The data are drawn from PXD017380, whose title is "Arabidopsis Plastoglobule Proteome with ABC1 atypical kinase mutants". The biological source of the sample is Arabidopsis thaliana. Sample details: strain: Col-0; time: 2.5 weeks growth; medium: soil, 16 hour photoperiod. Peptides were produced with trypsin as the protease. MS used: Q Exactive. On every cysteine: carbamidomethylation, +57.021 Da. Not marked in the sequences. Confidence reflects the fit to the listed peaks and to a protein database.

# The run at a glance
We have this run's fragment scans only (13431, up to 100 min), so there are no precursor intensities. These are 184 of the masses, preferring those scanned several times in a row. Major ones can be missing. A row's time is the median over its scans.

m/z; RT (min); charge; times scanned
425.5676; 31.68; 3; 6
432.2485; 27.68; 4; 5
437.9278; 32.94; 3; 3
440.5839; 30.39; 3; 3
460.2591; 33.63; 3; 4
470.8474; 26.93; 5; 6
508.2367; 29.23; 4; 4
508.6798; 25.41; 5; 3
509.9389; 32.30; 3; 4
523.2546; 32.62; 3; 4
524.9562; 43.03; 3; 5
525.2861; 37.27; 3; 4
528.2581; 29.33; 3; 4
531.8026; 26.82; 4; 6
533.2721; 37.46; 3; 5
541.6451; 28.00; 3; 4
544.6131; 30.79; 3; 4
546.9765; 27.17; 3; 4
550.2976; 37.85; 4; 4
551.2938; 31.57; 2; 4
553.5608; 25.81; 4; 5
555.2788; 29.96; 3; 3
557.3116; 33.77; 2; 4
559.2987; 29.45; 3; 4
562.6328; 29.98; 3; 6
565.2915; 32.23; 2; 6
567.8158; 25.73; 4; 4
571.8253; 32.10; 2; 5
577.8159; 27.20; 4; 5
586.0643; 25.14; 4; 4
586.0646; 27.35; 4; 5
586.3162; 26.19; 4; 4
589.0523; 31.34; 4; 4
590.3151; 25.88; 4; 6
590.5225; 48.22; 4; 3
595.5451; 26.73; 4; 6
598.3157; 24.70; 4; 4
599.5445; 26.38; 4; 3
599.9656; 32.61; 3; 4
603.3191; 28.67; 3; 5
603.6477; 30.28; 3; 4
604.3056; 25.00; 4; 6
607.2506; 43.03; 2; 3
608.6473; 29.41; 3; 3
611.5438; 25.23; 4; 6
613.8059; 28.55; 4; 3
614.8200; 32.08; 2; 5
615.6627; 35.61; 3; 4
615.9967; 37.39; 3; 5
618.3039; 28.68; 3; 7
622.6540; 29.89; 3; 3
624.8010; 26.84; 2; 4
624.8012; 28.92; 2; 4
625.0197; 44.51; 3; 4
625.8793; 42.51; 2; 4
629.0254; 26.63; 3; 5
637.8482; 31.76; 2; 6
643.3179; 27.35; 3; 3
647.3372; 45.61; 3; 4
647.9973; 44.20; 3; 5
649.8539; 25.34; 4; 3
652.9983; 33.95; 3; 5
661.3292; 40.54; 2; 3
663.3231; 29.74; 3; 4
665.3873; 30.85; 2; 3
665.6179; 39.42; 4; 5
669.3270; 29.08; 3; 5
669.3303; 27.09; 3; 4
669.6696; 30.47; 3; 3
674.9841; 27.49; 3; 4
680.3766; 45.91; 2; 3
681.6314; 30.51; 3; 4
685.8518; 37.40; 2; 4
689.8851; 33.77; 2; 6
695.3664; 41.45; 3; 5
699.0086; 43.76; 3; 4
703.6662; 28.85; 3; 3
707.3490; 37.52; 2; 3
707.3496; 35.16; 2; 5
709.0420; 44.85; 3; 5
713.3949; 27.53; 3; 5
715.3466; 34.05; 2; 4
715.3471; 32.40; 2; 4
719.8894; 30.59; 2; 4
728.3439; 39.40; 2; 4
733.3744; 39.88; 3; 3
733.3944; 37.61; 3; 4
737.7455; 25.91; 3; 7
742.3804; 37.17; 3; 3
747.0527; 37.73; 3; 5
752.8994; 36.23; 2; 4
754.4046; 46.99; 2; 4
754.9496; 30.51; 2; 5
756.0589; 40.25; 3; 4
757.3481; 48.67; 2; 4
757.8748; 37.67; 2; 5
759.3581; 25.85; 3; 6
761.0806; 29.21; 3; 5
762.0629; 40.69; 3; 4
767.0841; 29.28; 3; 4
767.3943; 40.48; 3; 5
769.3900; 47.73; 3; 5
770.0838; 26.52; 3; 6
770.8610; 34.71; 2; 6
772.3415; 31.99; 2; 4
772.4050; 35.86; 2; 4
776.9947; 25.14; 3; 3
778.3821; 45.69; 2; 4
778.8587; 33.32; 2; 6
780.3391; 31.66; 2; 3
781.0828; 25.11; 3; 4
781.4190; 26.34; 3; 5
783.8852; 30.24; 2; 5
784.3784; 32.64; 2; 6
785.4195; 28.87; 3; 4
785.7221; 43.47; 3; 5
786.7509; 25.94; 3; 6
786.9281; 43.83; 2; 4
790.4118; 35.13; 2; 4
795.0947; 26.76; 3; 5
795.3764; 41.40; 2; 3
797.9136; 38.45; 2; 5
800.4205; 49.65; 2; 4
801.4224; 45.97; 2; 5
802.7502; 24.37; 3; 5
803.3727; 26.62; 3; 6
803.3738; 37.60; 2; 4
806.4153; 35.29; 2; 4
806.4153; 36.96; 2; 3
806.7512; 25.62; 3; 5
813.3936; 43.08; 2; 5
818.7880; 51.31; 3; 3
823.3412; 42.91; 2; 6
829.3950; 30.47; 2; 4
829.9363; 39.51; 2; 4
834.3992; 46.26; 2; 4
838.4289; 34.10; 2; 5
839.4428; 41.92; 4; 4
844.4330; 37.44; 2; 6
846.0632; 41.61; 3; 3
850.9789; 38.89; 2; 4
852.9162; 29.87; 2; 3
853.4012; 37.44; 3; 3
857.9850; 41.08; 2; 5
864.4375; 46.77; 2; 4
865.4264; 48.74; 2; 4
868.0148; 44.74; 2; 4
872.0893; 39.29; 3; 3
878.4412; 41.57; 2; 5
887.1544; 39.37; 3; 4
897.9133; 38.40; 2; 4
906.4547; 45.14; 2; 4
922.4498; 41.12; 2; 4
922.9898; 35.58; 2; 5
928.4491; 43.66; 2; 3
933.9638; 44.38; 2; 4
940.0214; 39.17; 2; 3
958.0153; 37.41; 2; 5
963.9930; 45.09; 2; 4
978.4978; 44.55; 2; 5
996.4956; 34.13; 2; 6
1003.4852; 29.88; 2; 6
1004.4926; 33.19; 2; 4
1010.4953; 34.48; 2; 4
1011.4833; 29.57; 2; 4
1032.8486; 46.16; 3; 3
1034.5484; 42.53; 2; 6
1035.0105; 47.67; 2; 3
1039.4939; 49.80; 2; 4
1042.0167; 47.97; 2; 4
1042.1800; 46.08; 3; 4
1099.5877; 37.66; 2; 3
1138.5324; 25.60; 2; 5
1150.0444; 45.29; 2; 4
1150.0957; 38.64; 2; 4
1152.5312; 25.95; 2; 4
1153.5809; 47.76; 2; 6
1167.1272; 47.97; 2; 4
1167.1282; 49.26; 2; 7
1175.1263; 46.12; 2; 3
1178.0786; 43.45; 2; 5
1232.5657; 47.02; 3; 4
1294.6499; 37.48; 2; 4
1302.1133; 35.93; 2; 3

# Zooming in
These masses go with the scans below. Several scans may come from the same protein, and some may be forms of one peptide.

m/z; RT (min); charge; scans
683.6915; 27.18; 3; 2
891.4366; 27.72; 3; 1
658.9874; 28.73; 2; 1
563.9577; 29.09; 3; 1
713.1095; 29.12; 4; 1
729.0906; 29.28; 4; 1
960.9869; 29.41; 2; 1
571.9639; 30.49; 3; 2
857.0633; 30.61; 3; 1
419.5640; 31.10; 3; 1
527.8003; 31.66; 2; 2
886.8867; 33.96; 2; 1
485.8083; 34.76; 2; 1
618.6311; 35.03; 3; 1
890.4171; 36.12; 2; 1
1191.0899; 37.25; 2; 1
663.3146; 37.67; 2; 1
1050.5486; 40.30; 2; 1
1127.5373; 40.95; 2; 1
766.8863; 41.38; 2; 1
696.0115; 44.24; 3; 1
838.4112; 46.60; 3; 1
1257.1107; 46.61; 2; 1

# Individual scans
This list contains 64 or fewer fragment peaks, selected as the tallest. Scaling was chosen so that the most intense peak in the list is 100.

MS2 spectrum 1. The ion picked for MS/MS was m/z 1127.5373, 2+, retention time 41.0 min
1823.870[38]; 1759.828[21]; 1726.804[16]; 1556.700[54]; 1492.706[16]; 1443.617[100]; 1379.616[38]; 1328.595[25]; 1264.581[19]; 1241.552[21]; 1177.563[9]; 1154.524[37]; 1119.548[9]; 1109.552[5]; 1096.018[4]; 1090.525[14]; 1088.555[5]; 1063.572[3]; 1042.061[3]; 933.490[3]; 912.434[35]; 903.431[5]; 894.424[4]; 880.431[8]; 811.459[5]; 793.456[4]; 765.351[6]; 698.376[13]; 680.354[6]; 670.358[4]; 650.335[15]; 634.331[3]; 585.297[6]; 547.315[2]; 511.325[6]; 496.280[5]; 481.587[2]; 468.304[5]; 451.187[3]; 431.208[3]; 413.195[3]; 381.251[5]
Possible identities:
1. LTESPGLIN(deam)SSPYEDGWM(ox)IK (likely, 70%)
2. LTESPGLIN(deam)SSPYEDGW(ox)MIK (long shot, 25%)
The peaks do not settle the modification site.
Assigned peaks (best match):
y5 650.34
y9 1154.52
y10 1241.55
y11 1328.60
y12 1443.62
y13 1556.70
y15 1726.80
y16 1823.87
y16 2+ 912.43
b6 585.30
b7 698.38
b8 811.46
y9-CH4SO 1090.53
y10-CH4SO 1177.56
y12-CH4SO 1379.62
y13-CH4SO 1492.71
y16-CH4SO 2+ 880.43
y16-H2O 2+ 903.43
b8-H2O 793.46
PGLI internal 381.25
PGLIN(deam) internal 496.28

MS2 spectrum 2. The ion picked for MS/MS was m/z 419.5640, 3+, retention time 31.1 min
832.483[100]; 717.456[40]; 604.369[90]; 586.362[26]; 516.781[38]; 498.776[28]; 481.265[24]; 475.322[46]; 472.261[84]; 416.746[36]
Possible identities: none found

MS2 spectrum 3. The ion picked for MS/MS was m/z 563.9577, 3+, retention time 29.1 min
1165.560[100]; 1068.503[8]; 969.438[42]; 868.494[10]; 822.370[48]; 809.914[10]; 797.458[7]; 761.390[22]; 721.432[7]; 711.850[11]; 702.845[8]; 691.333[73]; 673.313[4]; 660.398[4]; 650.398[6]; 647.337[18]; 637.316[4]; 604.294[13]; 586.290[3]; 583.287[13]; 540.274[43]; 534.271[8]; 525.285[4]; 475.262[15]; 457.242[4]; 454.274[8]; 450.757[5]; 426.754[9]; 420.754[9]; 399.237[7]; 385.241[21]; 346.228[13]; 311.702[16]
Possible identities:
1. APVEKPVFMSEEGAAK (near certain, 99%)
Assigned peaks:
y6 604.29
y7 691.33
y8 822.37
y9 969.44
y10 1068.50
y11 1165.56
y11 2+ 583.29
y12 2+ 647.34
y13 2+ 711.85
y14 2+ 761.39
y15 2+ 809.91
y15 3+ 540.27
b7 721.43
b8 868.49
y5-H2O 457.24
y6-H2O 586.29
y7-H2O 673.31
y13-H2O 2+ 702.85

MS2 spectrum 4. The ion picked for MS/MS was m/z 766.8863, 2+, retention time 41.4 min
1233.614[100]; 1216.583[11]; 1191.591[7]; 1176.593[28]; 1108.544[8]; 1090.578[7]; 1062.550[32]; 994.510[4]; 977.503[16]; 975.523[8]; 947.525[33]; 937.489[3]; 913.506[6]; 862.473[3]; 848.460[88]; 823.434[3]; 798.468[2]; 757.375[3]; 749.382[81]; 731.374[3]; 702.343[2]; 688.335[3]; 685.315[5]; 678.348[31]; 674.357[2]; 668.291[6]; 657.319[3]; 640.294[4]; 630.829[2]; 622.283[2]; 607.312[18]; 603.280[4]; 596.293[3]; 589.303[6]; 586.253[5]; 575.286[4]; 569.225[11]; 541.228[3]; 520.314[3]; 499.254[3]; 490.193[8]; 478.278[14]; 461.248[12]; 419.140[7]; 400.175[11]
Possible identities: unknown
Seems to contain ions of: IITHPNFNGNTLDNDIM(ox)LIK (3+, m/z 767.06): y4 520.31, y7 862.47, b8 937.49, y8 977.50, b9 994.51, y9 1090.58

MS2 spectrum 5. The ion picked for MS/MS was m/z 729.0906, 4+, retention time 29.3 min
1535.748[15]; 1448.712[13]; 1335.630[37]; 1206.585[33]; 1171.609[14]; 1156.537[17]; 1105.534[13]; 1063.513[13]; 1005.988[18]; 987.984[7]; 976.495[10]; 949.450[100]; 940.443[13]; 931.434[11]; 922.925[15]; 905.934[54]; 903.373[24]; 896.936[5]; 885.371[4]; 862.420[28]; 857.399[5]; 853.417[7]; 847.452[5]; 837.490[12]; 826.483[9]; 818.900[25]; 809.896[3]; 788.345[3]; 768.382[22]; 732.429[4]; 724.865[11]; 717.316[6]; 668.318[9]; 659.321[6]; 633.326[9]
Possible identities:
1. SAASVDADADLSSSTSLETEEDEKAKEK (near certain, 99%)
Assigned peaks:
y6 732.43
y7 847.45
y8 976.50
y9 1105.53
y10 1206.59
y11 1335.63
y11 2+ 668.32
y12 1448.71
y12 2+ 724.87
y13 1535.75
y13 2+ 768.38
y14 2+ 818.90
y15 2+ 862.42
y16 2+ 905.93
y17 2+ 949.45
y18 2+ 1005.99
y19 2+ 1063.51
y21 2+ 1156.54
b8 717.32
b9 788.35
b10 903.37
y11-H2O 2+ 659.32
y14-H2O 2+ 809.90
y15-H2O 2+ 853.42
y16-H2O 2+ 896.94
y17-H2O 2+ 940.44
b10-H2O 885.37

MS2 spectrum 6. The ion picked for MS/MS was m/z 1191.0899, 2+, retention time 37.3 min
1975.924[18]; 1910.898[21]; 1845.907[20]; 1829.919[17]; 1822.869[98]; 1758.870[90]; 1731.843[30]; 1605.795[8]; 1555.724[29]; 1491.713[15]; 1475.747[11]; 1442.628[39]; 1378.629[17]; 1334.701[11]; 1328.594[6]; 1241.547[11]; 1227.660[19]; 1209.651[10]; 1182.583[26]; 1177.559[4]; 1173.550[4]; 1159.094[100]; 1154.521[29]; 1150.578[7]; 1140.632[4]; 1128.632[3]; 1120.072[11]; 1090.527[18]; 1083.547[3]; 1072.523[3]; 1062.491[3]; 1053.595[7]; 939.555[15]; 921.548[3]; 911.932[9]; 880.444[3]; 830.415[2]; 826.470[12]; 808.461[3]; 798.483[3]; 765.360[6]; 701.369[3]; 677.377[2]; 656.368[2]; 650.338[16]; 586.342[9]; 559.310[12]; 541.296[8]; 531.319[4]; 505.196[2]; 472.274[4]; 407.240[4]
Possible identities:
1. KLTESPGLINSSPYEDGWM(ox)IK (near certain, 99%)
Assigned peaks:
y3 407.24
y5 650.34
y6 765.36
y9 1154.52
y10 1241.55
y11 1328.59
y12 1442.63
y13 1555.72
y16 1822.87
y16 2+ 911.93
b4 472.27
b5 559.31
b6 656.37
b8 826.47
b9 939.56
b10 1053.60
b11 1140.63
b12 1227.66
b16 1731.84
y9-CH4SO 1090.53
y10-CH4SO 1177.56
y12-CH4SO 1378.63
y13-CH4SO 1491.71
y16-CH4SO 1758.87
y17-CH4SO 1845.91
b5-H2O 541.30
b8-H2O 808.46
b9-H2O 921.55
b12-H2O 1209.65
precursor-CH4SO 2+ 1159.09
precursor-NH3 2+ 1182.58
PYED internal 505.20

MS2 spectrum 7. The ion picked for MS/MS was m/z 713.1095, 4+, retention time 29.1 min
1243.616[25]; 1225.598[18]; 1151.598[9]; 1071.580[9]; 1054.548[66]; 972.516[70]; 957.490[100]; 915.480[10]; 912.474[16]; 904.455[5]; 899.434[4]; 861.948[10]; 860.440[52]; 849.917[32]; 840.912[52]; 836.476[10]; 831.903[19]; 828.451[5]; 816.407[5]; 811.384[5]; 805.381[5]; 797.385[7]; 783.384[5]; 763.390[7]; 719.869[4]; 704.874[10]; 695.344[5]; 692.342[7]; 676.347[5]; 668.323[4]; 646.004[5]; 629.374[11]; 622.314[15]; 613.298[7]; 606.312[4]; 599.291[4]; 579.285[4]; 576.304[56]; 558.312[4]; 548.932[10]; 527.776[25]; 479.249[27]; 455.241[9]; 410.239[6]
Possible identities:
1. EKAEDIDKNISPPSSSPPPPSAEEVTK (very likely, 90%)
Assigned peaks:
y6 676.35
y7 763.39
y8 860.44
y9 957.49
y9 2+ 479.25
y10 1054.55
y10 2+ 527.78
y11 1151.60
y11 2+ 576.30
b11 1243.62
b11 2+ 622.31
b16 2+ 849.92
b17 3+ 599.29
b6-H2O 668.32
b11-H2O 1225.60
b15-H2O 2+ 797.39
b16-H2O 2+ 840.91

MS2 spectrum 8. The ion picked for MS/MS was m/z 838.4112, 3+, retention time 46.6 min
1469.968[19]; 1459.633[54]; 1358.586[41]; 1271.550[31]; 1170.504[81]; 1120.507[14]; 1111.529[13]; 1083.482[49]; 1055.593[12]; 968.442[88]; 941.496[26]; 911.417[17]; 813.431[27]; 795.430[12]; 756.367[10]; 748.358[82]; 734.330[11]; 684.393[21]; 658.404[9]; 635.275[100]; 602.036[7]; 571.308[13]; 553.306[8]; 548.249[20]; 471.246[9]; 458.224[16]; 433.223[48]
Possible identities:
1. TQLDLLEQLTSTSDGYLSDGGGSR (near certain, 99%)
Assigned peaks:
y6 548.25
y7 635.28
y8 748.36
y9 911.42
y10 968.44
y11 1083.48
y12 1170.50
y13 1271.55
y14 1358.59
y15 1459.63
b4 458.22
b5 571.31
b6 684.39
b7 813.43
b8 941.50
b5-H2O 553.31
b7-H2O 795.43
DLLE internal 471.25

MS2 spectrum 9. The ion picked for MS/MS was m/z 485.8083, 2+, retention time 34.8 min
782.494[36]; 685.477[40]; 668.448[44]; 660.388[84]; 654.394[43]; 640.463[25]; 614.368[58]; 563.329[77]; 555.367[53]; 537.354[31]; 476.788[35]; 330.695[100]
Possible identities:
1. RVVVTLNGI (very likely, 90%)
Assigned peaks:
b5 555.37
b6 668.45
b7 782.49
b5-H2O 537.35

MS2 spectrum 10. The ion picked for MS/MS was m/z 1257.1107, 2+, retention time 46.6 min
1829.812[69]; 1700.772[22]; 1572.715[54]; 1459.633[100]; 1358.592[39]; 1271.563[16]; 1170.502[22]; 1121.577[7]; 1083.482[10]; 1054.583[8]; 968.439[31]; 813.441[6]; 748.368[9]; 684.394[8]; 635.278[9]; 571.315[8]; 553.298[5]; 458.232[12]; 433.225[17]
Same neutral mass as scan 8, in a different charge state and at about the same time. The peaks in common include scan 8's y7, y8, y10, y11, y12, y13, y14 and y15.
Possible identities:
1. TQLDLLEQLTSTSDGYLSDGGGSR (near certain, 99%)
Assigned peaks:
y5 433.23
y7 635.28
y8 748.37
y10 968.44
y11 1083.48
y12 1170.50
y13 1271.56
y14 1358.59
y15 1459.63
y16 1572.72
y17 1700.77
y18 1829.81
b4 458.23
b5 571.32
b6 684.39
b7 813.44
b9 1054.58
b5-H2O 553.30

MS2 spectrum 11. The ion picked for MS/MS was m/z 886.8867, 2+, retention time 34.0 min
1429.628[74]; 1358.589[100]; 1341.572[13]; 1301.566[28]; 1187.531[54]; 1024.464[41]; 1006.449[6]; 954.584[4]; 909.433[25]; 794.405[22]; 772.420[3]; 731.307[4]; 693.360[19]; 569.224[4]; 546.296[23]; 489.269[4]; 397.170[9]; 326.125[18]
Possible identities:
1. EDVAGNYDDTFGDVQK (near certain, 99%)
Assigned peaks:
y4 489.27
y5 546.30
y6 693.36
y7 794.41
y8 909.43
y9 1024.46
y10 1187.53
y11 1301.57
y12 1358.59
y13 1429.63
y9-H2O 1006.45
y12-NH3 1341.57
b4-H2O 397.17
b6-NH3 569.22
b7-H2O 731.31

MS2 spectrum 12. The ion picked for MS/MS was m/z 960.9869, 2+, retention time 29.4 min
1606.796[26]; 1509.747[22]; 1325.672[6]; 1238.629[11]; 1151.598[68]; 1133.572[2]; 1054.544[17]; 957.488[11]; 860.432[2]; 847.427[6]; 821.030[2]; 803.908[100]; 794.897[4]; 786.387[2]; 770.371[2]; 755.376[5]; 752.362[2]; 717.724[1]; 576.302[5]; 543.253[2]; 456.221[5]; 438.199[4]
Against scan 7, the neutral mass is about 928.45 Da lighter. Shared peaks include that scan's y8, y9, y10, y11 and y11 2+.
Possible identities:
1. NISPPSSSPPPPSAEEVTK (near certain, 99%)
Assigned peaks:
y8 860.43
y9 957.49
y10 1054.54
y11 1151.60
y11 2+ 576.30
y12 1238.63
y13 1325.67
y15 1509.75
y15 2+ 755.38
y16 1606.80
y16 2+ 803.91
y17 2+ 847.43
b8 770.37
y16-H2O 2+ 794.90
b8-H2O 752.36

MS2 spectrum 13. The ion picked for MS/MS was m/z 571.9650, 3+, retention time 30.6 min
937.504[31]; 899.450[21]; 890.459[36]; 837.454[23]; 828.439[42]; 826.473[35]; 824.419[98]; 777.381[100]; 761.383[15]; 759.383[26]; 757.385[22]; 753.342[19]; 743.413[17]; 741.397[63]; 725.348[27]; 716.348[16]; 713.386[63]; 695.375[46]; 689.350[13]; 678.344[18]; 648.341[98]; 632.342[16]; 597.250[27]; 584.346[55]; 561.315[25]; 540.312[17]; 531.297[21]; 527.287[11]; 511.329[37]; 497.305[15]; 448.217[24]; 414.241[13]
Possible identities:
1. VKPS(fo)SPAELESLM(ox)GPK (long shot, 15%)
2. VKPSS(fo)PAELESLM(ox)GPK (long shot, 15%)
3. (fo)-VKPSSPAELESLM(ox)GPK (long shot, 10%)
4. another sequence or form (toss-up, 60%)
The peaks do not settle the modification site.
Assigned peaks (best match):
y4 448.22
y5 561.32
y6 648.34
y7 777.38
y8 890.46
b5 527.29
b7 695.38
b8 824.42
b9 937.50
y6-CH4SO 584.35
y7-CH4SO 713.39
y7-H2O 759.38
y8-CH4SO 826.47
b7-NH3 678.34
PS(fo)SPAE internal 597.25

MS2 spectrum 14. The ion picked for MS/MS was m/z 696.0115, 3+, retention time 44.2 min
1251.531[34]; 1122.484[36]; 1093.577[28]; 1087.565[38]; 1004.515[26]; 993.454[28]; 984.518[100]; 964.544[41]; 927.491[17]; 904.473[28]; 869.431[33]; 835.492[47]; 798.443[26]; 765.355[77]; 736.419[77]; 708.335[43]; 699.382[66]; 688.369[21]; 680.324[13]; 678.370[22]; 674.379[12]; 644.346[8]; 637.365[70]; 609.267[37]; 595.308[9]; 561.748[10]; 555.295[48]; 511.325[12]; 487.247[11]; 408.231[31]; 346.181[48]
Possible identities:
1. NDIHEVGPMEEVVYDLVK (very likely, 90%)
Assigned peaks:
y5 637.37
y6 736.42
y7 835.49
y8 964.54
y9 1093.58
b5 609.27
b6 708.34
b7 765.36
b9 993.45
b10 1122.48
b10 2+ 561.75
b11 1251.53

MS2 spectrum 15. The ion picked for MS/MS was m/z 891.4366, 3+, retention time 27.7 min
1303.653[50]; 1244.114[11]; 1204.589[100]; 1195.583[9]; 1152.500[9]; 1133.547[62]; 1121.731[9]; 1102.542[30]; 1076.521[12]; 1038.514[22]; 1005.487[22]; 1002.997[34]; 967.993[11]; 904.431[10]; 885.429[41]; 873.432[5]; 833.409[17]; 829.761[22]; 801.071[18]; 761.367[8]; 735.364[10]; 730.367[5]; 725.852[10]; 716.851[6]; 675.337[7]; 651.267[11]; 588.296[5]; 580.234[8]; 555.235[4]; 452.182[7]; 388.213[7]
Possible identities:
1. QGPGEQAAGSASEAKVAGATASASAESGPK (near certain, 99%)
Assigned peaks:
y4 388.21
y6 588.30
y7 675.34
y9 833.41
y10 904.43
y11 1005.49
y12 1076.52
y13 1133.55
y14 1204.59
y15 1303.65
y23 2+ 1003.00
y24 2+ 1038.51
y25 2+ 1102.54
y27 2+ 1195.58
y28 2+ 1244.11
b5-NH3 452.18
b6-NH3 580.23
b7-NH3 651.27
b13-H2O 1152.50
b16-H2O 2+ 725.85
b17-H2O 2+ 761.37
precursor-H2O 3+ 885.43

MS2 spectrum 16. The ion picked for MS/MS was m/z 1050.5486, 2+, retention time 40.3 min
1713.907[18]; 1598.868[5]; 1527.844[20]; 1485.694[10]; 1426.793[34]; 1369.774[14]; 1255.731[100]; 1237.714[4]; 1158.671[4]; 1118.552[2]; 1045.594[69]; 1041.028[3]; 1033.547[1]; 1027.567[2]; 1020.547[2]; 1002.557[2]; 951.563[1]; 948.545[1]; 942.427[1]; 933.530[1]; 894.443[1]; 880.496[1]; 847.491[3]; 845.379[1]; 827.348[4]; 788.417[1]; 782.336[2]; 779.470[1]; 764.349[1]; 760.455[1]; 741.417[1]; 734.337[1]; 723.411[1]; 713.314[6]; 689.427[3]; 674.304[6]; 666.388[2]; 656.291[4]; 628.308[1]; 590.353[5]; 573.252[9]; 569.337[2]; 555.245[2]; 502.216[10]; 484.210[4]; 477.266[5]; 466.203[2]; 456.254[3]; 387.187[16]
Possible identities:
1. (ac)-SSAVDATGNPIPTSAVLTASAK (near certain, 99%)
Assigned peaks:
y5 477.27
y6 590.35
y7 689.43
y8 760.46
y9 847.49
y10 948.55
y11 1045.59
y12 1158.67
y13 1255.73
y14 1369.77
y15 1426.79
y16 1527.84
y17 1598.87
y18 1713.91
b4 387.19
b5 502.22
b6 573.25
b7 674.30
b9 845.38
b10 942.43
y11-H2O 1027.57
y13-H2O 1237.71
b5-H2O 484.21
b6-H2O 555.25
b7-H2O 656.29
b8-H2O 713.31
b9-H2O 827.35

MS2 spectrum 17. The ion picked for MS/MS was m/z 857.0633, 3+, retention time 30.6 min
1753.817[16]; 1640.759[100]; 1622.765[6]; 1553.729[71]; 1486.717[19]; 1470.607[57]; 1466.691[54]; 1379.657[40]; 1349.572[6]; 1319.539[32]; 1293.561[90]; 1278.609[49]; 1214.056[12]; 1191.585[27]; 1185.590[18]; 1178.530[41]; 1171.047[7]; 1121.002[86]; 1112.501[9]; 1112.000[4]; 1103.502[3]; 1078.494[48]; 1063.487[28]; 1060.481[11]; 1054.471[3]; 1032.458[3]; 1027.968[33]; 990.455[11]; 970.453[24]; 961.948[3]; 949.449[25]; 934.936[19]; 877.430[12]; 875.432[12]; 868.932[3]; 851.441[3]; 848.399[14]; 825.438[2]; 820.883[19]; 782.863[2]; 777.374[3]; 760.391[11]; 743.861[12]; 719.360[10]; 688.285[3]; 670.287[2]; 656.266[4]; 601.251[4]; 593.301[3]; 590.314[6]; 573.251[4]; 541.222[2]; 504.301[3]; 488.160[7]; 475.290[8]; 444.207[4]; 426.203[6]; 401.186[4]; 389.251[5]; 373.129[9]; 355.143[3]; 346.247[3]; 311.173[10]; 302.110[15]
Possible identities:
1. AASVDADADLSSSTSLETEEDEKAK (near certain, 99%)
Assigned peaks:
y3 346.25
y4 475.29
y5 590.31
y6 719.36
y7 848.40
y8 949.45
y9 1078.49
y10 1191.59
y11 1278.61
y12 1379.66
y13 1466.69
y14 1553.73
y14 2+ 777.37
y15 1640.76
y15 2+ 820.88
y16 1753.82
y16 2+ 877.43
y17 2+ 934.94
y18 2+ 970.45
y19 2+ 1027.97
y20 2+ 1063.49
y21 2+ 1121.00
y23 2+ 1214.06
b5 444.21
b12 1103.50
y9-H2O 1060.48
y15-H2O 1622.77
y18-NH3 2+ 961.95
y20-H2O 2+ 1054.47
y21-H2O 2+ 1112.00
y21-NH3 2+ 1112.50
b4-H2O 311.17
b5-H2O 426.20

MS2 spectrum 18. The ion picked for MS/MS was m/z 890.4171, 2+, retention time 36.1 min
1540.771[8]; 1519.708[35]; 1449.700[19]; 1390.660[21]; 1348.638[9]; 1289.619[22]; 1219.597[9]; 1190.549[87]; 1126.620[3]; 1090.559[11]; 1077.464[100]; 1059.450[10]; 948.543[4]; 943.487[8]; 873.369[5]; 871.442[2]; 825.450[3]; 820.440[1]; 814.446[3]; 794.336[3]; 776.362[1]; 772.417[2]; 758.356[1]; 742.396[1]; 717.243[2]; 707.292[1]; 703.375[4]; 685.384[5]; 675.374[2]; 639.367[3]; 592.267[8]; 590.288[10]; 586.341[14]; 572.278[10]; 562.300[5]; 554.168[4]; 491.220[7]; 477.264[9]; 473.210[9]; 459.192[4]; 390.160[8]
Possible identities:
1. LM(ox)ETVIWPSDDTNSR (near certain, 99%)
Assigned peaks:
y5 592.27
y6 707.29
y7 794.34
y9 1077.46
y10 1190.55
y11 1289.62
y12 1390.66
y13 1519.71
b4 491.22
b5 590.29
b6 703.38
y8-H2O 873.37
y9-H2O 1059.45
b4-H2O 473.21
b5-H2O 572.28
b7-CH4SO 825.45
b7-H2O 871.44
a6 675.37

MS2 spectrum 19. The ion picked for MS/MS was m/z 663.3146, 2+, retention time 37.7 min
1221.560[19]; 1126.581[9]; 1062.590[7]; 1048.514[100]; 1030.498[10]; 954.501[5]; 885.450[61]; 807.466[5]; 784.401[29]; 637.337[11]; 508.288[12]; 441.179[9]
Possible identities:
1. NYYTFEYGLR (near certain, 99%)
Assigned peaks:
y4 508.29
y5 637.34
y6 784.40
y7 885.45
y8 1048.51
b3 441.18
y8-H2O 1030.50

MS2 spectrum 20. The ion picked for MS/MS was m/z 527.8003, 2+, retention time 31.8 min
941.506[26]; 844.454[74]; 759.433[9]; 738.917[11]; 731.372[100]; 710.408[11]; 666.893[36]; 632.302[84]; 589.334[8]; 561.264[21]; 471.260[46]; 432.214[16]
Possible identities:
1. LPLVAEAADR (near certain, 99%)
Assigned peaks:
y5 561.26
y6 632.30
y7 731.37
y8 844.45
y9 941.51
y9 2+ 471.26

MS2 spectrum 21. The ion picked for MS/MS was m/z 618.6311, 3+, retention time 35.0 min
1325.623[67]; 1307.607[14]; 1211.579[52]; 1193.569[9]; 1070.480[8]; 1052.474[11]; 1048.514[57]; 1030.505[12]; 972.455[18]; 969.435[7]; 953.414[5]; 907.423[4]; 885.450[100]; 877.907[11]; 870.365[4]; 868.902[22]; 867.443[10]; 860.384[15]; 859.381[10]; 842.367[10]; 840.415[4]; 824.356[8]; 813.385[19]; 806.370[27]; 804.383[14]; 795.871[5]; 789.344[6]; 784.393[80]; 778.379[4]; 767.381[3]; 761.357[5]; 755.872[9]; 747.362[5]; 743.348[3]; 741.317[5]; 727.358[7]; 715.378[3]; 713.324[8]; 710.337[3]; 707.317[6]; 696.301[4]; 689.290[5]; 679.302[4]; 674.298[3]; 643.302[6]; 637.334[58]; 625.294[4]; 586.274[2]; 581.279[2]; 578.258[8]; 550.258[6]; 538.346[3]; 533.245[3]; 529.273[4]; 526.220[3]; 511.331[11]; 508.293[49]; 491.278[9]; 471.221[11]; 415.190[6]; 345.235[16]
Relative to scan 19, the neutral mass is about 528.26 Da heavier. Shared peaks include scan 19's y4, y5, y7 and y8. Moved by the same mass: scan 19's b3 to 969.44 (b8 here).
Possible identities:
1. VEDGKNYYTFEYGLR (near certain, 99%)
Assigned peaks:
y4 508.29
y5 637.33
y7 885.45
y8 1048.51
y9 1211.58
y10 1325.62
y11 2+ 727.36
y12 2+ 755.87
y13 2+ 813.39
y14 2+ 877.91
b6 643.30
b7 806.37
b8 969.44
b9 1070.48
y6-NH3 767.38
y7-H2O 867.44
y8-H2O 1030.51
y9-H2O 1193.57
y10-H2O 1307.61
y12-NH3 2+ 747.36
y13-H2O 2+ 804.38
y14-H2O 2+ 868.90
b6-H2O 625.29
b7-NH3 789.34
b9-H2O 1052.47
a7 778.38

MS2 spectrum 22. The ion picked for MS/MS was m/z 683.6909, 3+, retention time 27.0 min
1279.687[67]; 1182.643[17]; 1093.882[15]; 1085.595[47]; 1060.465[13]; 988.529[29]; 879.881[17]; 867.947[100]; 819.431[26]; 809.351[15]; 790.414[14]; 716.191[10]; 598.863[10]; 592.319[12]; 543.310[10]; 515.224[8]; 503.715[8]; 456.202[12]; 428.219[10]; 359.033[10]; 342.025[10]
Relative to scan 12, this peptide measures about 128.09 Da heavier. Moved by the same mass, divided by the ion's charge: that scan's y8 to 988.53 (y9 here), y9 to 1085.60 (y10 here), y10 to 1182.64 (y11 here), y11 to 1279.69 (y12 here), y15 2+ to 819.43 (y16 2+ here).
Possible identities:
1. NISPPSSSPPPPSAEEVTKK (very likely, 90%)
Assigned peaks:
y9 988.53
y10 1085.60
y11 1182.64
y12 1279.69
y16 2+ 819.43
y17 2+ 867.95

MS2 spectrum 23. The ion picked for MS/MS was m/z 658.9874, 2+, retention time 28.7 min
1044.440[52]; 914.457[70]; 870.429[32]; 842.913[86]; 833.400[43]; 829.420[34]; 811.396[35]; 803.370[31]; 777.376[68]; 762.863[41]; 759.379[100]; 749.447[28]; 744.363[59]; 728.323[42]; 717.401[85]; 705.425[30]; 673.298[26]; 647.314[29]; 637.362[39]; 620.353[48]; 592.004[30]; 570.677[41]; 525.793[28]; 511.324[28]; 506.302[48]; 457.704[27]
Possible identities: no peptide assigned

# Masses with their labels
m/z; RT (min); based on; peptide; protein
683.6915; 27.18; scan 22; NISPPSSSPPPPSAEEVTKK; hypothetical protein (A0A7G2EE86)
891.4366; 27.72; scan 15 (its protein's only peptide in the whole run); QGPGEQAAGSASEAKVAGATASASAESGPK; At2g27730 (rests on one peptide)
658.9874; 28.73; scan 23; unlabelled; -
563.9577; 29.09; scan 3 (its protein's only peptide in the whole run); APVEKPVFMSEEGAAK; LPA2 (rests on one peptide)
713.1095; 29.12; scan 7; EKAEDIDKNISPPSSSPPPPSAEEVTK; hypothetical protein (A0A7G2EE86)
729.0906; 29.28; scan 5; SAASVDADADLSSSTSLETEEDEKAKEK; FTRA2
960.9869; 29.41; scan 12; NISPPSSSPPPPSAEEVTK; hypothetical protein (A0A7G2EE86)
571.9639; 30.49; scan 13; VKPS(fo)SPAELESLM(ox)GPK (only a guess); GDH1, if the peptide is right
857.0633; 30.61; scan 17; AASVDADADLSSSTSLETEEDEKAK; FTRA2
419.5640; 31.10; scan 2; unlabelled; -
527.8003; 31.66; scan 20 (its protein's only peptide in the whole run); LPLVAEAADR; TIC20-V (rests on one peptide)
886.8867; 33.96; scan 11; EDVAGNYDDTFGDVQK; hypothetical protein (A0A7G2F8W7)
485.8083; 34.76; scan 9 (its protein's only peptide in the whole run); RVVVTLNGI; hypothetical protein (A0A7G2DV10) (rests on one peptide)
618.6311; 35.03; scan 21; VEDGKNYYTFEYGLR; PNSL1
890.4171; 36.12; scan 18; LM(ox)ETVIWPSDDTNSR; hypothetical protein (A0A7G2F8W7)
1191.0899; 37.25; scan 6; KLTESPGLINSSPYEDGWM(ox)IK; GDH1 (or a close relative)
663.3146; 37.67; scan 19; NYYTFEYGLR; PNSL1
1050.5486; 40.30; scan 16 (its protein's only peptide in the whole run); (ac)-SSAVDATGNPIPTSAVLTASAK; At5g18800 (rests on one peptide)
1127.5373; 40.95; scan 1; LTESPGLIN(deam)SSPYEDGWM(ox)IK (site uncertain); GDH1 (or a close relative)
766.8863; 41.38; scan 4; unlabelled; -
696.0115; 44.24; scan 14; NDIHEVGPMEEVVYDLVK; PNSL1
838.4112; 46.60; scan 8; TQLDLLEQLTSTSDGYLSDGGGSR; hypothetical protein (A0A178VND4)
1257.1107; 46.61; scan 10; TQLDLLEQLTSTSDGYLSDGGGSR; hypothetical protein (A0A178VND4)

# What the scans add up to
- Scans 1 and 6: 2 peptides of Glycine cleavage system H protein 1, mitochondrial (GDH1, P25855). These scans cover residues 116-136 of its 165 residues. Each could also come from a close relative. Scan 13 may belong here too.
- Scans 5 and 17: 2 peptides of Ferredoxin-thioredoxin reductase subunit A2, chloroplastic (FTRA2, Q8LBP6). These scans cover residues 78-105 of its 184 residues.
- Scans 7, 12 and 22: 3 peptides of hypothetical protein (AT9943_LOCUS7823, A0A7G2EE86). These scans cover residues 43-70 of its 891 residues.
- Scans 11 and 18: 2 peptides of hypothetical protein (AT9943_LOCUS19608, A0A7G2F8W7). These scans cover residues 278-293 and 388-402 of its 810 residues.
- Scans 14, 19 and 21: 3 peptides of Photosynthetic NDH subunit of lumenal location 1, chloroplastic (PNSL1, O80634). These scans cover residues 138-155 and 174-188 of its 238 residues.